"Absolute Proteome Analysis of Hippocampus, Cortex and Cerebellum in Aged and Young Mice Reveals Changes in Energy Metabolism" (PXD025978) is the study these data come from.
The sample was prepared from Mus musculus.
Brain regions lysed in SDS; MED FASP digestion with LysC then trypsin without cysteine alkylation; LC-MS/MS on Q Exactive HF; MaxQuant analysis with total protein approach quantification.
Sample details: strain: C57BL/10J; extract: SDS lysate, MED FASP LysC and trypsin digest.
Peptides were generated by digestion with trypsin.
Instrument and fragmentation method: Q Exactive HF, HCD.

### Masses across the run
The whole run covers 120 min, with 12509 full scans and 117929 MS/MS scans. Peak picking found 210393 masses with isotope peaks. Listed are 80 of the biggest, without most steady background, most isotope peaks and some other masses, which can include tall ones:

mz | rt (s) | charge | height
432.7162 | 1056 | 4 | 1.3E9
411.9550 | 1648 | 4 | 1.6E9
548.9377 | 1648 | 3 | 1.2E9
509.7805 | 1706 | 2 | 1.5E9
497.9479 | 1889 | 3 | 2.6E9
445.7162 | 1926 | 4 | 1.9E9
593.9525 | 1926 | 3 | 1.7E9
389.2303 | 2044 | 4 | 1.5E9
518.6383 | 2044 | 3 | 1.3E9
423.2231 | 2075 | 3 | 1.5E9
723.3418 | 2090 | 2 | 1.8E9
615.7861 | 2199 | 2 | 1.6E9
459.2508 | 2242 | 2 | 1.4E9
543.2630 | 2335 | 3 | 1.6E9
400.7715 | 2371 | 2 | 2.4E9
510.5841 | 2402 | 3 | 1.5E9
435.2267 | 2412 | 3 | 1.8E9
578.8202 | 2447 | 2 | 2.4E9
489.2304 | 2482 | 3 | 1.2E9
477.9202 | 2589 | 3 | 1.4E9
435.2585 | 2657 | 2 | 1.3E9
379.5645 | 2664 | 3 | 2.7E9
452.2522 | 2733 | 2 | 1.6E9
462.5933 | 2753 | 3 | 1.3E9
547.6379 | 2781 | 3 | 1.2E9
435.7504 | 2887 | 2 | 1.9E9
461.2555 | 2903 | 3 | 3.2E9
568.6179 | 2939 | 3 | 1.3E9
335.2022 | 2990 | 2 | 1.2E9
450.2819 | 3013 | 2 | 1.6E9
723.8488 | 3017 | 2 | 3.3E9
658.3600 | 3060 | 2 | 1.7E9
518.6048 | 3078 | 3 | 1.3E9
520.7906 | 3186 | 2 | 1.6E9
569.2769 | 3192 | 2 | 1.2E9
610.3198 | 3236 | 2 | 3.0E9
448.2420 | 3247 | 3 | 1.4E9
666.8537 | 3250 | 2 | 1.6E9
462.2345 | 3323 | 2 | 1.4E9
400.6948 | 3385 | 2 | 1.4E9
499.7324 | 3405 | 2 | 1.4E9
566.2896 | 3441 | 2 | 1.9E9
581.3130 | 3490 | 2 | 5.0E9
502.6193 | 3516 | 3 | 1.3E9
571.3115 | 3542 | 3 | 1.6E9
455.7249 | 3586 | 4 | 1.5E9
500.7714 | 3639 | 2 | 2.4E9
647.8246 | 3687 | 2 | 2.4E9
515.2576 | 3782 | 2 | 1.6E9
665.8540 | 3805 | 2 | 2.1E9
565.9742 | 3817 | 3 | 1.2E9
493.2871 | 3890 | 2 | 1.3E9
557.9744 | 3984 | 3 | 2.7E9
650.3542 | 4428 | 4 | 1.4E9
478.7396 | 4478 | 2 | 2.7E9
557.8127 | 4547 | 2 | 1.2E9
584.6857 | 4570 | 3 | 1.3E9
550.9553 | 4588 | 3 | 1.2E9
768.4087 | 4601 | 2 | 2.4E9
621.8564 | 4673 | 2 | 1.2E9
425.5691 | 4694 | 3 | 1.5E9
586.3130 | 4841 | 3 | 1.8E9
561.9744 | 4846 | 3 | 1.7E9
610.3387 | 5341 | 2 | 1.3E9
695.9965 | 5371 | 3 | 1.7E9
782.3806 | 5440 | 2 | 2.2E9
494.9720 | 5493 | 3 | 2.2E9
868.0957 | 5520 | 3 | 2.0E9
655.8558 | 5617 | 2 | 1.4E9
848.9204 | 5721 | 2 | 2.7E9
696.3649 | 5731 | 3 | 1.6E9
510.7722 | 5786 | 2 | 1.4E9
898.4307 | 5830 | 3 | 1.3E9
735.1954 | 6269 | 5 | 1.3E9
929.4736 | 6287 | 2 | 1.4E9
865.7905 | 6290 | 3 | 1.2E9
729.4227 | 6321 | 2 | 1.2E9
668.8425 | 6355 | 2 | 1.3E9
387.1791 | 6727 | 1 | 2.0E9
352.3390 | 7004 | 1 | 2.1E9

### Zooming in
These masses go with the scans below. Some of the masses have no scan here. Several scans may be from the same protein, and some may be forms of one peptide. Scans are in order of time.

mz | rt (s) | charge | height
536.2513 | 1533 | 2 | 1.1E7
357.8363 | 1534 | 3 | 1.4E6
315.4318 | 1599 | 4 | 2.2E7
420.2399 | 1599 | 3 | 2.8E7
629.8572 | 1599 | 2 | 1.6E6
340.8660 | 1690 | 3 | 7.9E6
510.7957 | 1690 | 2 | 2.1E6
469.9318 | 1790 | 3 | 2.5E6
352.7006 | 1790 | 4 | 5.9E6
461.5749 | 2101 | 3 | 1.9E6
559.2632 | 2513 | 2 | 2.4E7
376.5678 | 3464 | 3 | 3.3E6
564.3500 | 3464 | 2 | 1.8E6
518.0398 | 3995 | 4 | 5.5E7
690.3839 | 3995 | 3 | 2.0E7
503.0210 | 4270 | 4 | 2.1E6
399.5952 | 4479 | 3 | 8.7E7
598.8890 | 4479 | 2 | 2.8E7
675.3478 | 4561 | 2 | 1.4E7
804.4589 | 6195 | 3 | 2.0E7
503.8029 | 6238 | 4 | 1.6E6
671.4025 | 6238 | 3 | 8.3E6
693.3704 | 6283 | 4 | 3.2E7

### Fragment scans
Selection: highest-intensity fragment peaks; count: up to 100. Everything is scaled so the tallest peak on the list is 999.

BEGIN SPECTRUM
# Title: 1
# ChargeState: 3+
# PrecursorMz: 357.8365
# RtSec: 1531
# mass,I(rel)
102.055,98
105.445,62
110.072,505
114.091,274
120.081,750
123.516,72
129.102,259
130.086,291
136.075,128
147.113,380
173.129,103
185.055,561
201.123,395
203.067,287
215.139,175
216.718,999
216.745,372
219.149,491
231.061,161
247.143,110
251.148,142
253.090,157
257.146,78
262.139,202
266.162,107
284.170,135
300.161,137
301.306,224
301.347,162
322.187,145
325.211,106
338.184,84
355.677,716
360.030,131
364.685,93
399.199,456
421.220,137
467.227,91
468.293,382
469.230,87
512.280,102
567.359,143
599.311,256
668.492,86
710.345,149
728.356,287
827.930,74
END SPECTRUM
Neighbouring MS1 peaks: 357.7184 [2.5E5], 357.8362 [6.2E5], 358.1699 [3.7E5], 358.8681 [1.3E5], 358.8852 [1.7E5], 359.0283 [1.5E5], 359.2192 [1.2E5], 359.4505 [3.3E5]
Putative IDs:
- DDIESLHDK: 0.99
Annotated peaks: y6-H2O²⁺ (355.68) | H immonium (110.07) | y3 (399.20) | y1 (147.11) | y1-NH3 (130.09) | a2 (203.07) | y6 (728.36) | y1-H2O (129.10) | y5 (599.31) | y2 (262.14) | b2 (231.06) | y6-H2O (710.35) | y5²⁺ (300.16) | y7²⁺ (421.22) | y4 (512.28) | E immonium (102.06) | y6²⁺ (364.69) | internal ESLH (467.23) | internal SLH (338.18)

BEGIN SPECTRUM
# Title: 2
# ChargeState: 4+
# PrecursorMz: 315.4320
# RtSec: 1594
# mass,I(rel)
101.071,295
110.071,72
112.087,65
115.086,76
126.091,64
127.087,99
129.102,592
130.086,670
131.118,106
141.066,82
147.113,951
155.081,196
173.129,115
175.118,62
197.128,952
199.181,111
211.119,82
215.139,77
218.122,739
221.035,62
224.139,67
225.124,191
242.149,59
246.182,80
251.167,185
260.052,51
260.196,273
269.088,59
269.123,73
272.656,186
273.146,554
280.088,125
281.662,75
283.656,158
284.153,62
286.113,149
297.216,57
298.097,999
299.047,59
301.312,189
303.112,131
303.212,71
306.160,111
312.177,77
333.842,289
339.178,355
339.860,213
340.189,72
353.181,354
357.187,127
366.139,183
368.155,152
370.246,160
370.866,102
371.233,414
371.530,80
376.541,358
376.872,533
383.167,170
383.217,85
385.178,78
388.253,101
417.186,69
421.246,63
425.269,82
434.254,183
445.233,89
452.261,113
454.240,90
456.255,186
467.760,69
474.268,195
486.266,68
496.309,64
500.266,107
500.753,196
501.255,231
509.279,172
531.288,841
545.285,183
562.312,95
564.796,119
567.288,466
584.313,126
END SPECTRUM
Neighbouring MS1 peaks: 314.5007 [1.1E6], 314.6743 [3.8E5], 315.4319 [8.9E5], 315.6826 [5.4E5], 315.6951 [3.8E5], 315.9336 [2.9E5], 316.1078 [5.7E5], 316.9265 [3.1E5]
Putative IDs:
- LQARLDQMRK: 0.99
Annotated peaks: y1 (147.11) | y1-NH3 (130.09) | y1-H2O (129.10) | y4-NH3²⁺ (273.15) | y5²⁺ (339.18) | Q immonium (101.07) | y8³⁺ (339.86) | b2-NH3 (225.12) | internal ARLD (456.26) | y4-NH3 (545.29) | y3 (434.25) | y8²⁺ (509.28) | y9-NH3²⁺ (564.80) | b4-NH3 (452.26) | y4 (562.31) | y4²⁺ (281.66) | y2 (303.21) | b2-H2O (224.14) | R-NH3 immonium (112.09) | b2 (242.15)

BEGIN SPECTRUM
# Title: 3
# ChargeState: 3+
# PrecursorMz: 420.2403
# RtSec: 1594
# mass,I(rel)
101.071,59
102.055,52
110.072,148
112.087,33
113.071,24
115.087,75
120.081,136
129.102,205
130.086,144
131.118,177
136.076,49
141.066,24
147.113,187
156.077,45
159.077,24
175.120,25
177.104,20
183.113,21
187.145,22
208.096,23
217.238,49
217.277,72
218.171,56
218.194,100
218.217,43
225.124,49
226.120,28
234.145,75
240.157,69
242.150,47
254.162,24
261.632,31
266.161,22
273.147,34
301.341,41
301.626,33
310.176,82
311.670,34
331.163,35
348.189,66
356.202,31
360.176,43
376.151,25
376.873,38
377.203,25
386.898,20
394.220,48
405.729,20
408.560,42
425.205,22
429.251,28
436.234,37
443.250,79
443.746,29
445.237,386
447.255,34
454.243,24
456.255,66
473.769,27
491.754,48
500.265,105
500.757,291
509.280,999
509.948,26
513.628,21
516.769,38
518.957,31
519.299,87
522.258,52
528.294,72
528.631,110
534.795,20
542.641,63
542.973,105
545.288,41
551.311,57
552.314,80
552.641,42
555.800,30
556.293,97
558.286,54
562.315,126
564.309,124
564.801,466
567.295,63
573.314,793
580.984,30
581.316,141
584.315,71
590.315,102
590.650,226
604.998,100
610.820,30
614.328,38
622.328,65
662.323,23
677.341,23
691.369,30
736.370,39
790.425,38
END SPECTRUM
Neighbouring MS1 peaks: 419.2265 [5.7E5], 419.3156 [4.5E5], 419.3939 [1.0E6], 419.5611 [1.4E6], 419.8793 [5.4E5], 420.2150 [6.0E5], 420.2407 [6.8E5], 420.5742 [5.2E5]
The same neutral mass as scan 2, in a different charge state and at about the same time. Recurring here: scan 2's b2, y1, y4 and y8²⁺.
Putative IDs:
- LQARLDQMRK: 0.99
Annotated peaks: y8²⁺ (509.28) | y9²⁺ (573.31) | y9-NH3²⁺ (564.80) | y1-H2O (129.10) | y1 (147.11) | y1-NH3 (130.09) | y4 (562.32) | y9-H2O²⁺ (564.31) | internal ARLD (456.26) | Q immonium (101.07) | b2-NH3 (225.12) | b2 (242.15) | y4-NH3 (545.29) | y6 (790.43) | y4-NH3²⁺ (273.15) | R-NH3 immonium (112.09) | internal QAR (356.20) | y7²⁺ (473.77) | y5 (677.34)

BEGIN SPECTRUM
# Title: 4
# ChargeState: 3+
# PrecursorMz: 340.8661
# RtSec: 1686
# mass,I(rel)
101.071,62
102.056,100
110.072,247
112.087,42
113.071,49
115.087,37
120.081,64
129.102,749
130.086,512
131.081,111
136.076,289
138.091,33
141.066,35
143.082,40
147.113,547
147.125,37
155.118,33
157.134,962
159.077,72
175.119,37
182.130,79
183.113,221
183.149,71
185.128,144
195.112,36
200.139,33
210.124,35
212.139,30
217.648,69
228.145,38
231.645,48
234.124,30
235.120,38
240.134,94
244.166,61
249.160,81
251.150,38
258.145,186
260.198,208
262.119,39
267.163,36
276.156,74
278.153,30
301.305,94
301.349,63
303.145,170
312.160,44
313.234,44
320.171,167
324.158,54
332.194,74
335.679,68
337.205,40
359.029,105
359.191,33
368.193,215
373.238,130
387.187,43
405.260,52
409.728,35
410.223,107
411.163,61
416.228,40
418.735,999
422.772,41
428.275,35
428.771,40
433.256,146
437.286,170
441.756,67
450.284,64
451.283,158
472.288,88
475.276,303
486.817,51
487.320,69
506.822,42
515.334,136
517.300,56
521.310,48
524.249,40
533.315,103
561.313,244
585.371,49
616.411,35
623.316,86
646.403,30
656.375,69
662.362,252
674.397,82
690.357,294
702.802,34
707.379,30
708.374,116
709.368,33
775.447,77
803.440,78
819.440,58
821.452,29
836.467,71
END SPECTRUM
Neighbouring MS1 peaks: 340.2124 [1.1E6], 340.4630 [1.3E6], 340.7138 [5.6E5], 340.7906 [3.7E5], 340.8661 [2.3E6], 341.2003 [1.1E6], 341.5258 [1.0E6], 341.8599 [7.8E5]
Putative IDs:
- ALYRIQEK: 0.98
Annotated peaks: y6²⁺ (418.74) | a2 (157.13) | y1-H2O (129.10) | y1 (147.11) | y1-NH3 (130.09) | y7²⁺ (475.28) | Y immonium (136.08) | internal YRIQ (561.31) | y2-H2O (258.15) | internal LYR (433.26) | b2 (185.13) | y6-NH3²⁺ (410.22) | E immonium (102.06) | y2 (276.16) | y6 (836.47) | y5-NH3 (656.38) | Q immonium (101.07) | y6-NH3 (819.44) | y4 (517.30) | y3-NH3 (387.19) | R-NH3 immonium (112.09) | y5²⁺ (337.21) | y6-H2O²⁺ (409.73)

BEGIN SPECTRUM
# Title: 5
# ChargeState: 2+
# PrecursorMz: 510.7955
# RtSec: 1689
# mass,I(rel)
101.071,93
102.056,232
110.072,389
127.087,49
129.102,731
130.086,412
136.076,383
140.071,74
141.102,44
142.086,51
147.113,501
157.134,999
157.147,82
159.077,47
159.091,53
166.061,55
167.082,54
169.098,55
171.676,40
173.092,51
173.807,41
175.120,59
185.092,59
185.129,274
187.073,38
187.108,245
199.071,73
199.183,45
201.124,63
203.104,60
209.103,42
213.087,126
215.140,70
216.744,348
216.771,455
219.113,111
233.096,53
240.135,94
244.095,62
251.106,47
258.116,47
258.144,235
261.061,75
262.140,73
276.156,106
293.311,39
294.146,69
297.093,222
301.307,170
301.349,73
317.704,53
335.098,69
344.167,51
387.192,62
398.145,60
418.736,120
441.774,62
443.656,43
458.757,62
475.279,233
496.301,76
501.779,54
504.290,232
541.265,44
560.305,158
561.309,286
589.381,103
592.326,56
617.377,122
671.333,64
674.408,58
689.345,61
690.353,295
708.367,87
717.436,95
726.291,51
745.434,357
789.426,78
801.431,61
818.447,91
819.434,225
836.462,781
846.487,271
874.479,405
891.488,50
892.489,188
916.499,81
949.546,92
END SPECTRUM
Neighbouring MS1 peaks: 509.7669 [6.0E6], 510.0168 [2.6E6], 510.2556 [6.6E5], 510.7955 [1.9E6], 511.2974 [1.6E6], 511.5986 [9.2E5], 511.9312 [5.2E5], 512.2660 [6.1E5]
Same neutral mass as scan 4, in a different charge state and at about the same time. Shared peaks include scan 4's b2, y1, y2, y6, y6²⁺ and y7²⁺.
Putative IDs:
- ALYRIQEK: 0.98
Annotated peaks: a2 (157.13) | y6 (836.46) | y1-H2O (129.10) | y1 (147.11) | y1-NH3 (130.09) | b7 (874.48) | Y immonium (136.08) | b6 (745.43) | b2 (185.13) | a7 (846.49) | y2-H2O (258.14) | y7²⁺ (475.28) | E immonium (102.06) | b4 (504.29) | y6-NH3 (819.43) | b5 (617.38) | y6²⁺ (418.74) | y2 (276.16) | a5 (589.38) | Q immonium (101.07) | y7 (949.55) | y6-H2O (818.45) | y3-NH3 (387.19)

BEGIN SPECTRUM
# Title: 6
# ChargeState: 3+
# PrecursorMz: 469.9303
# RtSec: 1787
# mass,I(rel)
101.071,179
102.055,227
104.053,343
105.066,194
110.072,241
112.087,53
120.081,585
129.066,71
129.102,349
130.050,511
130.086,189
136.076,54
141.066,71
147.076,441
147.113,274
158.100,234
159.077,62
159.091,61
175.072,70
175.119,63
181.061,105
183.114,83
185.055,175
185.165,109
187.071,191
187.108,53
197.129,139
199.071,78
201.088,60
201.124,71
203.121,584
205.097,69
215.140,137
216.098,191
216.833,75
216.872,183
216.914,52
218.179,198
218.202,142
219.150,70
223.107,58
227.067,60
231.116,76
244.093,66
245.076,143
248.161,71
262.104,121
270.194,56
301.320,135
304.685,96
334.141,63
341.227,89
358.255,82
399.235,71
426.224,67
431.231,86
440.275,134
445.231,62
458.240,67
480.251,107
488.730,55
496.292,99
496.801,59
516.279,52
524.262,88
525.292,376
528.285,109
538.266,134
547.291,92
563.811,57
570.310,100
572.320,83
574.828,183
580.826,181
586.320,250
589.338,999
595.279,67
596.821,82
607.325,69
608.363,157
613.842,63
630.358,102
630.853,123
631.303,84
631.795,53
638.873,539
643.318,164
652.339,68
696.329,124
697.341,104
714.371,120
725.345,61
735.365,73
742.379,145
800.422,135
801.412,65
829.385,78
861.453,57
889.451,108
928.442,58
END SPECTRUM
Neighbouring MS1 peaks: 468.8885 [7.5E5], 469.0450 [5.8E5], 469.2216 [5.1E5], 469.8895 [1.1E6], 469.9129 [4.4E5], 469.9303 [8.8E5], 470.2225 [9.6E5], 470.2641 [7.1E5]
Putative IDs:
- MVWRINPAHRK: 0.99
Annotated peaks: y9²⁺ (589.34) | a2 (203.12) | y10²⁺ (638.87) | y1-H2O (129.10) | M immonium (104.05) | y1 (147.11) | H immonium (110.07) | y1-NH3 (130.09) | y9-NH3²⁺ (580.83) | y5 (608.36) | b6 (800.42) | y3 (440.28) | y10-NH3²⁺ (630.36) | internal WRIN (570.31) | y5²⁺ (304.69) | b2 (231.12) | W immonium (159.09) | R-NH3 immonium (112.09)

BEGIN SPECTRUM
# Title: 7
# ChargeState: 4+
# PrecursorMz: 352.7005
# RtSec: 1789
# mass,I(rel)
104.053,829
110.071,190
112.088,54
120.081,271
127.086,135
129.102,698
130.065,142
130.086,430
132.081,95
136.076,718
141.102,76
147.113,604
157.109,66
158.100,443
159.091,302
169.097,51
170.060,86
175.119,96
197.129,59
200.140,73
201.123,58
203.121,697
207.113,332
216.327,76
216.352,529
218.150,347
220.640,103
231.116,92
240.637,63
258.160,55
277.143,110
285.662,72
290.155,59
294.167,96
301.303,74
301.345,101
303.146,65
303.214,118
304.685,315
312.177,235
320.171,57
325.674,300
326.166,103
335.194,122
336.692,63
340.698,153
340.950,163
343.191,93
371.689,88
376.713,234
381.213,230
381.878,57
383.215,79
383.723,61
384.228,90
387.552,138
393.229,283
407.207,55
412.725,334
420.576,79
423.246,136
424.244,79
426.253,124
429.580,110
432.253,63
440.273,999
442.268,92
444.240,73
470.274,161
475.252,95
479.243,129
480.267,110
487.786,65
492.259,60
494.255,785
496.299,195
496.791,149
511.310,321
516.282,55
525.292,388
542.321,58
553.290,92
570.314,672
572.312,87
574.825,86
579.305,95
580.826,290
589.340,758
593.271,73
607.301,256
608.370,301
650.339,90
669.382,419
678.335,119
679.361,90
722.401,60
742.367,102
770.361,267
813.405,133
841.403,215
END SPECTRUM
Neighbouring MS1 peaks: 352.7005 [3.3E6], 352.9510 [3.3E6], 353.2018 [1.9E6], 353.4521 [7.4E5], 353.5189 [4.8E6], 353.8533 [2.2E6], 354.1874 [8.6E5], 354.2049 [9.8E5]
Same neutral mass as scan 6, in a different charge state and at about the same time. Recurring here: that scan's b2, y1, y3, y5²⁺ and y9²⁺.
Putative IDs:
- MVWRINPAHRK: 0.99
Annotated peaks: y3 (440.27) | M immonium (104.05) | y9²⁺ (589.34) | y1-H2O (129.10) | a2 (203.12) | internal WRIN (570.31) | y1 (147.11) | y1-NH3 (130.09) | y4 (511.31) | y5²⁺ (304.69) | W immonium (159.09) | y9-NH3²⁺ (580.83) | y9³⁺ (393.23) | y8²⁺ (496.30) | H immonium (110.07) | y3-NH3 (423.25) | y10³⁺ (426.25) | y2 (303.21) | y3²⁺ (220.64) | b2 (231.12) | b9²⁺ (553.29) | y8-NH3²⁺ (487.79) | y6 (722.40) | R-NH3 immonium (112.09)

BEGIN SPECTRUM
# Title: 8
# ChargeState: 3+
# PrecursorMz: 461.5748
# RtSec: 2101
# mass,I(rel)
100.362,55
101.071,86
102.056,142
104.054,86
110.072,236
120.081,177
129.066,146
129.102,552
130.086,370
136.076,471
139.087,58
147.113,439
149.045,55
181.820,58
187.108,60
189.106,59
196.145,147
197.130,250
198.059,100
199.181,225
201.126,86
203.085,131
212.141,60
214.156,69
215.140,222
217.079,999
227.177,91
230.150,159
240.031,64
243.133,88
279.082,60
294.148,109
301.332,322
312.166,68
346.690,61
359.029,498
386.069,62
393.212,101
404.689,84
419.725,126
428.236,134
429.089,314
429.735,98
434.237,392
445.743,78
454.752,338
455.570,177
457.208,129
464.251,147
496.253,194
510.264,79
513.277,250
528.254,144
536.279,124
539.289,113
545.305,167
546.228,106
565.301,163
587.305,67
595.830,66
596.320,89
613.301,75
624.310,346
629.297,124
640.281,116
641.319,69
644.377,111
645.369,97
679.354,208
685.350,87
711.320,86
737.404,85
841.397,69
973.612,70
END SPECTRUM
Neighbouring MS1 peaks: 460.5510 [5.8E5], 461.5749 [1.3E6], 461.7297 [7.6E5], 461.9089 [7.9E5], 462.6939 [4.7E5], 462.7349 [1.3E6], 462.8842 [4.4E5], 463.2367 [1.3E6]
Putative IDs:
- QIDRQLTAYM(+15.99)K: 0.99
Annotated peaks: y1-H2O (129.10) | Y immonium (136.08) | y1 (147.11) | y1-NH3 (130.09) | b5-NH3 (624.31) | b8-H2O²⁺ (454.75) | b4 (513.28) | b4-NH3 (496.25) | p-H2O³⁺ (455.57) | y5-CH4SO (565.30) | y2-CH4SO (230.15) | y4-CH4SO (464.25) | y4 (528.25) | b7²⁺ (428.24) | y3 (457.21) | b7-NH3²⁺ (419.73) | b9-H2O²⁺ (536.28) | y5 (629.30) | y2 (294.15) | y3-CH4SO (393.21) | a1 (101.07) | M immonium (104.05) | b6-NH3 (737.40) | a2 (214.16) | b5-H2O²⁺ (312.17)

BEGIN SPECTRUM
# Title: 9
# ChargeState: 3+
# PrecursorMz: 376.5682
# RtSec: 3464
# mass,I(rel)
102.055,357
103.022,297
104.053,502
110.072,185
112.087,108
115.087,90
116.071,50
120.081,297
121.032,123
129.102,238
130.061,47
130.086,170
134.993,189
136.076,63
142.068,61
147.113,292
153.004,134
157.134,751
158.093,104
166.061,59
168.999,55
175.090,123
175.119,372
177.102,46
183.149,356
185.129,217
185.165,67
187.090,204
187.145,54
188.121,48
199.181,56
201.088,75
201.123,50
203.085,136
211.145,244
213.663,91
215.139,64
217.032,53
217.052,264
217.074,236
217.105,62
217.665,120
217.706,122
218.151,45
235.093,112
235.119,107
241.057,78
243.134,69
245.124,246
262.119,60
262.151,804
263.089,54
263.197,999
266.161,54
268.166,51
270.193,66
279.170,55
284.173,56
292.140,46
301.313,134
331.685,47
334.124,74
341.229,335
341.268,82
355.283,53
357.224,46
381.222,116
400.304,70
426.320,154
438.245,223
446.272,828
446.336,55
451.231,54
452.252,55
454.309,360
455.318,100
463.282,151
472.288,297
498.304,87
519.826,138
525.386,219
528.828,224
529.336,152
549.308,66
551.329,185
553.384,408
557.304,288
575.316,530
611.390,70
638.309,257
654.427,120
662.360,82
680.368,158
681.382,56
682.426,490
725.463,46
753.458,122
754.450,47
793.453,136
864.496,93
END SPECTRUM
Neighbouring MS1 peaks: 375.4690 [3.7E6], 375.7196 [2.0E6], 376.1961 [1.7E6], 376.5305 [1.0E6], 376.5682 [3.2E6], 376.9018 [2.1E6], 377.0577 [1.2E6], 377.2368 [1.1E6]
Putative IDs:
- ALRLVEAISR: 0.99
Annotated peaks: y4 (446.27) | y2 (262.15) | a2 (157.13) | y5 (575.32) | b6 (682.43) | b5 (553.38) | y1 (175.12) | b4 (454.31) | E immonium (102.06) | b3 (341.23) | y8²⁺ (472.29) | y5-H2O (557.30) | y2-NH3 (245.12) | y9²⁺ (528.83) | a5 (525.39) | b2 (185.13) | a4 (426.32) | y8-H2O²⁺ (463.28) | y9-H2O²⁺ (519.83) | b7 (753.46) | a6 (654.43) | R-NH3 immonium (112.09) | y1-NH3 (158.09) | internal RLVE (498.30) | y3²⁺ (188.12) | a7 (725.46) | y3-H2O (357.22)
Probable second peptide in the scan: MMALELGPHK/3 at m/z 376.20, with y1 (147.11) | b2 (263.09) | y2 (284.17) | b3 (334.12) | y3 (381.22) | y4 (438.25) | y5 (551.33) | y6 (680.37) | y7 (793.45) | y8 (864.50)

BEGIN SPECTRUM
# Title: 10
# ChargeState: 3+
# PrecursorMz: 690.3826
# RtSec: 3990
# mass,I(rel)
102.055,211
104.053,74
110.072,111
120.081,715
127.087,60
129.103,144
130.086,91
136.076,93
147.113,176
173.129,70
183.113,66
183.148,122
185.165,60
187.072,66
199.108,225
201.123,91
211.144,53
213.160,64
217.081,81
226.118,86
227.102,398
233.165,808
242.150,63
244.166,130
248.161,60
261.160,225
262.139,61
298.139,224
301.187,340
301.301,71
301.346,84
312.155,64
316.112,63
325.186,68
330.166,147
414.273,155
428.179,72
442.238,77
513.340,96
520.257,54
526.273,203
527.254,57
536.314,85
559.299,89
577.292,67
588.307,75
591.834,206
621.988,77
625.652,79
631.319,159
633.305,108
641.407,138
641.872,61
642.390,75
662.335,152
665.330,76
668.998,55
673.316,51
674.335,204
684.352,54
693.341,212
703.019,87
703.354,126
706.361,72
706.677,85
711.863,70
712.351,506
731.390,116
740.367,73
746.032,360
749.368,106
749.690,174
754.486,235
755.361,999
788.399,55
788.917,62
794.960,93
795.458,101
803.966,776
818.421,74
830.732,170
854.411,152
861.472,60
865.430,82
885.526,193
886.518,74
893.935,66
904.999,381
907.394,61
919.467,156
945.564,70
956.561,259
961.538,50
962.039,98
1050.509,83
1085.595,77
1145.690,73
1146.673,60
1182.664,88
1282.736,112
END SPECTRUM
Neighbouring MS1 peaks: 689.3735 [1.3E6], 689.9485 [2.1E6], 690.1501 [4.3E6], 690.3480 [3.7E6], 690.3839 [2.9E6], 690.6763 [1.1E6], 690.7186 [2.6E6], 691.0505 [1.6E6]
Putative IDs:
- FLSDPQVHTVLVERSTLK: 0.90
Annotated peaks: a2 (233.17) | y14²⁺ (803.97) | F immonium (120.08) | y16²⁺ (905.00) | b2 (261.16) | E immonium (102.06) | y1 (147.11) | y1-H2O (129.10) | y11 (1282.74) | H immonium (110.07) | y14-NH3²⁺ (795.46) | b17²⁺ (962.04) | y14-H2O²⁺ (794.96) | y1-NH3 (130.09) | y10 (1145.69) | internal SDPQ (428.18) | y8 (945.56) | internal PQV (325.19) | y11²⁺ (641.87) | y15²⁺ (861.47) | y17²⁺ (961.54)

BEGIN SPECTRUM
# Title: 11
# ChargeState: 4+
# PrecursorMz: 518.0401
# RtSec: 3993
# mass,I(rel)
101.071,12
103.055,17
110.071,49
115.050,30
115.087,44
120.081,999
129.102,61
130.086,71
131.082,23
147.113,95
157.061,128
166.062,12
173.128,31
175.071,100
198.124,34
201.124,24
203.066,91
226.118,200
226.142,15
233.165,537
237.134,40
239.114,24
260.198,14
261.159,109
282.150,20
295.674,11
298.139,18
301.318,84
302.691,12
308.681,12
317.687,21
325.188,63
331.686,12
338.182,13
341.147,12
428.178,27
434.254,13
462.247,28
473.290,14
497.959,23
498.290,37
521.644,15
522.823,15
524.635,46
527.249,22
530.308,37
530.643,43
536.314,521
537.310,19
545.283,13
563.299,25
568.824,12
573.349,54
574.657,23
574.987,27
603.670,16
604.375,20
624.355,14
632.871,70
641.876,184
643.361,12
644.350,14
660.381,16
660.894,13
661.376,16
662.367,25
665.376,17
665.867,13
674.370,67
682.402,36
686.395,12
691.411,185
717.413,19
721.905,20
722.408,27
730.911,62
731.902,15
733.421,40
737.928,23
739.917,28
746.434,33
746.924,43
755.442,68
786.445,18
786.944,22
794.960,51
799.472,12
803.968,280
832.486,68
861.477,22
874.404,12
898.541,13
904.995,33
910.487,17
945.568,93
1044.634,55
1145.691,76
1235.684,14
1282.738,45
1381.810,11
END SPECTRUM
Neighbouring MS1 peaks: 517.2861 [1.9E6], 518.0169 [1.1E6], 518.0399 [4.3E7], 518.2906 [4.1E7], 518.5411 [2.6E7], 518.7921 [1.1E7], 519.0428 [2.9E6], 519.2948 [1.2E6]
Same neutral mass as scan 10, at another charge and at about the same time. Recurring here: that scan's y1, y8, y10, y11, y11²⁺, y14²⁺, y15²⁺ and y16²⁺.
Putative IDs:
- FLSDPQVHTVLVERSTLK: 0.99
Annotated peaks: F immonium (120.08) | a2 (233.17) | y14³⁺ (536.31) | y14²⁺ (803.97) | internal PQ (226.12) | y12²⁺ (691.41) | y11²⁺ (641.88) | b2 (261.16) | internal SD-CO (175.07) | y1 (147.11) | y8 (945.57) | internal SD (203.07) | y10 (1145.69) | y1-NH3 (130.09) | y11-H2O²⁺ (632.87) | y7 (832.49) | y13²⁺ (755.44) | internal PQV (325.19) | y1-H2O (129.10) | y9 (1044.63) | y10²⁺ (573.35) | y14-H2O²⁺ (794.96) | H immonium (110.07) | y11 (1282.74) | y13-NH3²⁺ (746.92) | internal VH (237.13) | y6 (733.42) | y12-H2O²⁺ (682.40) | internal PQ-CO (198.12) | y16²⁺ (905.00) | y13-H2O²⁺ (746.43) | internal LS-CO (173.13) | internal PQVH (462.25) | y15³⁺ 13C (574.99) | internal SDPQ (428.18) | internal HT (239.11) | internal LS (201.12) | y15³⁺ (574.66) | y15²⁺ (861.48) | y5 (604.38) | y16³⁺ (603.67) | y9²⁺ (522.82) | y2 (260.20) | y8²⁺ (473.29) | internal VHT (338.18) | y5²⁺ (302.69) | Q immonium (101.07) | internal DPQ (341.15) | y12 (1381.81)

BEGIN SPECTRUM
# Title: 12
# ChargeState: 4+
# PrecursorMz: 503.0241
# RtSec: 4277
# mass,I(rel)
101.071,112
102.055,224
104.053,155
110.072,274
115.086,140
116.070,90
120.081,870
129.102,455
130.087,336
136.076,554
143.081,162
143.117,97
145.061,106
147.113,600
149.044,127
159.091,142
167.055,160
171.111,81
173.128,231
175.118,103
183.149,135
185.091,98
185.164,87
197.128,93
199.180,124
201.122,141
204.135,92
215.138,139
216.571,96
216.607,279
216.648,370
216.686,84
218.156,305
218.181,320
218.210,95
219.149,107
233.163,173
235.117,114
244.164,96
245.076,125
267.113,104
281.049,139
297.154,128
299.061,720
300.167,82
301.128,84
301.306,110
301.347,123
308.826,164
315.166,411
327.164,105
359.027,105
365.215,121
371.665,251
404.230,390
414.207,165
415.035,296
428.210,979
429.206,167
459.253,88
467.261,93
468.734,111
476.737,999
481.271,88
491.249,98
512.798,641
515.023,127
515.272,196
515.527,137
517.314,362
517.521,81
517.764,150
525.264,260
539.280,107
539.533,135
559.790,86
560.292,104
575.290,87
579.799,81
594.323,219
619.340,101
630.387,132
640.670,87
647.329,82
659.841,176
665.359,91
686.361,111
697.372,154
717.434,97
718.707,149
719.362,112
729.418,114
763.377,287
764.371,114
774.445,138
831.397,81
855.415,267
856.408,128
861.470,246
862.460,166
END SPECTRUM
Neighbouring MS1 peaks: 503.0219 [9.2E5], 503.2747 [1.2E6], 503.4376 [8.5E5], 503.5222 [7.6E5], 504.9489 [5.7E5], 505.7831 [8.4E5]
Putative IDs:
- M(+15.99)SHVRDLPPVSGSIIWAK: 0.90
Annotated peaks: b8²⁺ (476.74) | b7²⁺ (428.21) | y1 (147.11) | y1-H2O (129.10) | y3 (404.23) | y4 (517.31) | y1-NH3 (130.09) | H immonium (110.07) | b7 (855.42) | b9²⁺ (525.26) | b6²⁺ (371.67) | y8 (861.47) | M immonium (104.05) | W immonium (159.09) | y2-NH3 (201.12) | y7 (774.45) | y5 (630.39) | y6 (717.43)

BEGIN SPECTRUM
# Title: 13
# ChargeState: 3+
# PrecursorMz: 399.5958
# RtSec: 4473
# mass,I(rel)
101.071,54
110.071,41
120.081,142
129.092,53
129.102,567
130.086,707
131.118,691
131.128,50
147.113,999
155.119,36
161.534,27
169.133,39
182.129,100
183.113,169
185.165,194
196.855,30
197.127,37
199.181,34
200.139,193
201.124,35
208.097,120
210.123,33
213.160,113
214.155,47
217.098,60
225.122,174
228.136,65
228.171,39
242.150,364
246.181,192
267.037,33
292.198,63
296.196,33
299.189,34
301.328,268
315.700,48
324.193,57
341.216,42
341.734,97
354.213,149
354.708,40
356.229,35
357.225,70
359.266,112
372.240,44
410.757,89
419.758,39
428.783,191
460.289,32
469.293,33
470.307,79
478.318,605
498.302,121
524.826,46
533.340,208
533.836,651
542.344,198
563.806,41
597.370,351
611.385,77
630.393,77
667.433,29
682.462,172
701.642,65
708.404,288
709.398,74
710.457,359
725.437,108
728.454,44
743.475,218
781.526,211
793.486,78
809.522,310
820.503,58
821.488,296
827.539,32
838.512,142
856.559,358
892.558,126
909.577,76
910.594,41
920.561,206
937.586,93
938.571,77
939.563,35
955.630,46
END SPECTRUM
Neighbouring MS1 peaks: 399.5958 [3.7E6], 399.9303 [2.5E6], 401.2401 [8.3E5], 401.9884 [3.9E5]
Putative IDs:
- LQVLLRDIVK: 0.99
Annotated peaks: y1 (147.11) | y1-NH3 (130.09) | y9-NH3²⁺ (533.84) | y8²⁺ (478.32) | y1-H2O (129.10) | b2 (242.15) | y7 (856.56) | b7-NH3 (821.49) | y6 (743.48) | y9-H2O²⁺ (533.34) | y9²⁺ (542.34) | internal VL-CO (185.17) | internal QV-CO (200.14) | y2 (246.18) | y7²⁺ (428.78) | b2-NH3 (225.12) | b7 (838.51) | internal LLRD (498.30) | internal VL (213.16) | y3 (359.27) | b7-H2O²⁺ (410.76) | y5 (630.39) | internal QV (228.14) | b7-H2O (820.50) | b3-NH3 (324.19) | Q immonium (101.07) | y5²⁺ (315.70) | a2 (214.16) | y8 (955.63) | y6²⁺ (372.24) | b3 (341.22) | y2-H2O (228.17) | b7²⁺ (419.76)

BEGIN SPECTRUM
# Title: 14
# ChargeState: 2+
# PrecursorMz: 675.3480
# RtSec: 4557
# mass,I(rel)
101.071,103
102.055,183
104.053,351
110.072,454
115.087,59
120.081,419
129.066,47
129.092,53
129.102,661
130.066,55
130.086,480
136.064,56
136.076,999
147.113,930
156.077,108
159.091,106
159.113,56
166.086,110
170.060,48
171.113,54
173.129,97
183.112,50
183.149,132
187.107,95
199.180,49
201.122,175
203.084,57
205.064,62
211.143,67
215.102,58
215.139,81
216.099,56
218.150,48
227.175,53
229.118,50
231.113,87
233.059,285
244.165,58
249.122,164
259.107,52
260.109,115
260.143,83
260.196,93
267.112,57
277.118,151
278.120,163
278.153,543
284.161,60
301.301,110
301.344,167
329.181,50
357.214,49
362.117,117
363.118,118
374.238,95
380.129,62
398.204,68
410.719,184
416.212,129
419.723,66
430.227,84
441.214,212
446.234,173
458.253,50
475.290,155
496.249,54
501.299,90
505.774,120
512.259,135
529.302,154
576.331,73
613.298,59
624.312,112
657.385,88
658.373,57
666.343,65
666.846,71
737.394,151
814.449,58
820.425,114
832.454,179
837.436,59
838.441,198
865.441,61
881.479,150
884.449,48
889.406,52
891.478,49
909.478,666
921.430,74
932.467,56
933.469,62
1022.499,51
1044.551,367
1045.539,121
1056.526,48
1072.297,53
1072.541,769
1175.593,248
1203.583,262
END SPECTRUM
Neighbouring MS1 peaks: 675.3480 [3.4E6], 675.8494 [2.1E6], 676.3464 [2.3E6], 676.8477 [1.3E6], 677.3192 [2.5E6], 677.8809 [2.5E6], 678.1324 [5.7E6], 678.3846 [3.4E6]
Putative IDs:
- (-17.03)-QIDRQLTAYMK: 0.99
Annotated peaks: Y immonium (136.08) | y1 (147.11) | b9 (1072.54) | b8 (909.48) | y1-H2O (129.10) | y2 (278.15) | y1-NH3 (130.09) | a9 (1044.55) | M immonium (104.05) | b10 (1203.58) | a10 (1175.59) | y3 (441.21) | b7 (838.44) | b7-H2O²⁺ (410.72) | internal ID-CO (201.12) | b8-H2O²⁺ (446.23) | b6 (737.39) | a8 (881.48) | y4 (512.26) | y8²⁺ (505.77) | b7-H2O (820.43) | b5 (624.31) | Q immonium (101.07) | y2-H2O (260.14) | internal LT (215.14) | p-H2O²⁺ 13C (666.85) | b7²⁺ (419.72) | p-H2O²⁺ (666.34) | y5 (613.30) | b4 (496.25) | internal ID (229.12) | b8-H2O (891.48)

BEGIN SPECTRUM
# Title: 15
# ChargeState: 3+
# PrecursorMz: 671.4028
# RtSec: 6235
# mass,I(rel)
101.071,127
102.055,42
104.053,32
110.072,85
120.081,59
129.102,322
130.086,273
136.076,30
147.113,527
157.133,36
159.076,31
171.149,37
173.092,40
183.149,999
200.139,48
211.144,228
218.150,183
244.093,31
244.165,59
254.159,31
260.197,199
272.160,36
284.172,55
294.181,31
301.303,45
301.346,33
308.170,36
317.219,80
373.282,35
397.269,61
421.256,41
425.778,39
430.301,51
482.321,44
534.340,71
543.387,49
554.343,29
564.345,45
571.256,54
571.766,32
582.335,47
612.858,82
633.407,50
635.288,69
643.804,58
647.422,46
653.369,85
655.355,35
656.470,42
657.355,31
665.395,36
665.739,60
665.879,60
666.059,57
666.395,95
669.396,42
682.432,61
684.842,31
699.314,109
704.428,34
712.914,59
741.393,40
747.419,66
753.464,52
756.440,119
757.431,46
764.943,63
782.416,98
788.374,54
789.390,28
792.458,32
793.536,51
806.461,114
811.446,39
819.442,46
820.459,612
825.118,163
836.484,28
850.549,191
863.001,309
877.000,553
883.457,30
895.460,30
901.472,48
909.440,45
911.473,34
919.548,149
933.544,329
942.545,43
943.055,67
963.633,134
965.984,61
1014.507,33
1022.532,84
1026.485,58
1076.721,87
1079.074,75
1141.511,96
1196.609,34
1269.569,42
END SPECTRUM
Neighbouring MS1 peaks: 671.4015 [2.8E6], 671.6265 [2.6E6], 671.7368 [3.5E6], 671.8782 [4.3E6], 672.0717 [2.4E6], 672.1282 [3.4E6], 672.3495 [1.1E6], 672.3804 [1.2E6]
Putative IDs:
- ALRLVEAISRDLSSQLLK: 0.99
Annotated peaks: b15²⁺ (820.46) | b16²⁺ (877.00) | y1 (147.11) | b17²⁺ (933.54) | y1-H2O (129.10) | y1-NH3 (130.09) | y2 (260.20) | Q immonium (101.07) | b14²⁺ (756.44) | b11²⁺ (612.86) | b14-H2O²⁺ (747.42) | b6 (682.43) | y12²⁺ (665.88) | b13²⁺ (712.91) | b7 (753.46) | b12²⁺ (669.40) | E immonium (102.06) | b15-H2O²⁺ (811.45) | a2 (157.13) | internal AIS (272.16) | p-H2O³⁺ (665.40) | y3 (373.28) | y15²⁺ (836.48)

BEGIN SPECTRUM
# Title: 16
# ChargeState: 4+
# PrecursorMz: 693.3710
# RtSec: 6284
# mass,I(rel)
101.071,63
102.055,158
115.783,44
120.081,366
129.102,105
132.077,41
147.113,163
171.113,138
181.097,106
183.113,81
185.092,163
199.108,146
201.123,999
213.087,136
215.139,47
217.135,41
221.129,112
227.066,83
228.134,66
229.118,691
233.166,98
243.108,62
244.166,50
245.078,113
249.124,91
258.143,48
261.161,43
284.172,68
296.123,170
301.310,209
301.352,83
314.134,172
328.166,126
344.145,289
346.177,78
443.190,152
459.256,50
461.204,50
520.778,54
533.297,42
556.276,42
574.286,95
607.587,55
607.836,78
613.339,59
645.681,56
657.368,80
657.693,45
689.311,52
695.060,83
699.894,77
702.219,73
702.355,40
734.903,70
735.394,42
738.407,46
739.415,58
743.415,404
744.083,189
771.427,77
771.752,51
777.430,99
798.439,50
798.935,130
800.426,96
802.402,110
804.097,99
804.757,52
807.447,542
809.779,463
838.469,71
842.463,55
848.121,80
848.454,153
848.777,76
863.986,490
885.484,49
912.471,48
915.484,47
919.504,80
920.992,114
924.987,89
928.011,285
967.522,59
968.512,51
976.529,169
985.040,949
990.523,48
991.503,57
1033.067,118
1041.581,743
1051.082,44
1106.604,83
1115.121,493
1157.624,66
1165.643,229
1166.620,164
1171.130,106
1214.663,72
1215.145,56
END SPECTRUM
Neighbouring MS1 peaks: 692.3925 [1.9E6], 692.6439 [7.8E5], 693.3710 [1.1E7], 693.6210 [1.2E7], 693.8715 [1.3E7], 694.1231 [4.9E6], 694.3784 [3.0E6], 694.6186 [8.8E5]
Putative IDs:
- VEDPTFLNQLQSGVNRWIREIQK: 0.99
Annotated peaks: a2 (201.12) | y16²⁺ (985.04) | y17²⁺ (1041.58) | b2 (229.12) | y13²⁺ (807.45) | y18²⁺ (1115.12) | y14²⁺ (863.99) | y20³⁺ (809.78) | y12²⁺ (743.42) | F immonium (120.08) | b3 (344.15) | y15²⁺ (928.01) | y19²⁺ (1165.64) | internal DPT (314.13) | internal DPT-H2O (296.12) | y16-NH3²⁺ (976.53) | y1 (147.11) | internal DP-CO (185.09) | E immonium (102.06) | y21³⁺ 13C (848.45) | internal PT (199.11) | internal PT-CO (171.11) | internal DP (213.09) | y13-NH3²⁺ (798.94) | internal PTF-H2O (328.17) | y17-NH3²⁺ (1033.07) | internal ED (245.08) | internal TF-CO (221.13) | b7 (802.40) | internal PT-H2O (181.10) | y1-H2O (129.10) | y19³⁺ (777.43) | internal FL-CO (233.17) | internal TF (249.12) | y18-NH3²⁺ (1106.60) | internal ED-H2O (227.07) | y21³⁺ (848.12) | y15-NH3²⁺ (919.50) | internal PTF (346.18) | y20⁴⁺ 13C (607.84) | y11²⁺ (699.89) | y12-NH3²⁺ (734.90) | internal LN (228.13) | Q immonium (101.07) | internal NQ (243.11) | y9-NH3²⁺ (613.34) | y20⁴⁺ (607.59) | b6 (689.31) | internal DPTF (461.20) | internal PTFL (459.26) | y13-H2O²⁺ (798.44) | y2-NH3 (258.14) | internal FL (261.16)

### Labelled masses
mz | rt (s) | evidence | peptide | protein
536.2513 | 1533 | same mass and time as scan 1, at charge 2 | DDIESLHDK | Dync1h1
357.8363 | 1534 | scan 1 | DDIESLHDK | Dync1h1
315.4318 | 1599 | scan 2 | LQARLDQMRK | Dync1h1
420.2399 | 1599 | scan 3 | LQARLDQMRK | Dync1h1
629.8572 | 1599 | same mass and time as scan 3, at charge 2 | LQARLDQMRK | Dync1h1
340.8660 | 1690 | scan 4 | ALYRIQEK | Dync1h1 (or a close relative)
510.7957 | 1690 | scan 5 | ALYRIQEK | Dync1h1 (or a close relative)
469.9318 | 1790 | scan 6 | MVWRINPAHRK | Dync1h1
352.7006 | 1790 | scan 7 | MVWRINPAHRK | Dync1h1
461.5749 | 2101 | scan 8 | QIDRQLTAYM(+15.99)K | Dync1h1
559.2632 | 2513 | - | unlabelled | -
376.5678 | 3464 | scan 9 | ALRLVEAISR | Dync1h1
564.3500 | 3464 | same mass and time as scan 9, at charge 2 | ALRLVEAISR | Dync1h1
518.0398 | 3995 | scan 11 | FLSDPQVHTVLVERSTLK | Dync1h1
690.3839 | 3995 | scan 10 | FLSDPQVHTVLVERSTLK | Dync1h1
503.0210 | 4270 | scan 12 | M(+15.99)SHVRDLPPVSGSIIWAK | Dync1h1
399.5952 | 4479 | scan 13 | LQVLLRDIVK | Dync1h1
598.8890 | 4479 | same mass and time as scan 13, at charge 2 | LQVLLRDIVK | Dync1h1
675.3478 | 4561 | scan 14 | (-17.03)-QIDRQLTAYMK | Dync1h1
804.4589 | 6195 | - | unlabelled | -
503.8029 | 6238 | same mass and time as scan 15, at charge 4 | ALRLVEAISRDLSSQLLK | Dync1h1
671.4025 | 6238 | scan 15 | ALRLVEAISRDLSSQLLK | Dync1h1
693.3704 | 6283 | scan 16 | VEDPTFLNQLQSGVNRWIREIQK | Dync1h1

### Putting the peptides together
- Scans 1, 2, 3, 4, 5, 6, 7, 8, 9, 10, 11, 12, 13, 14, 15 and 16: 11 peptides of Cytoplasmic dynein 1 heavy chain 1 (Dync1h1, Q9JHU4). These scans cover residues 66-83, 234-256, 282-289, 375-392, 428-437, 446-466, 612-620 and 633-661 of its 4644 residues. 1 of the peptides could also come from a close relative.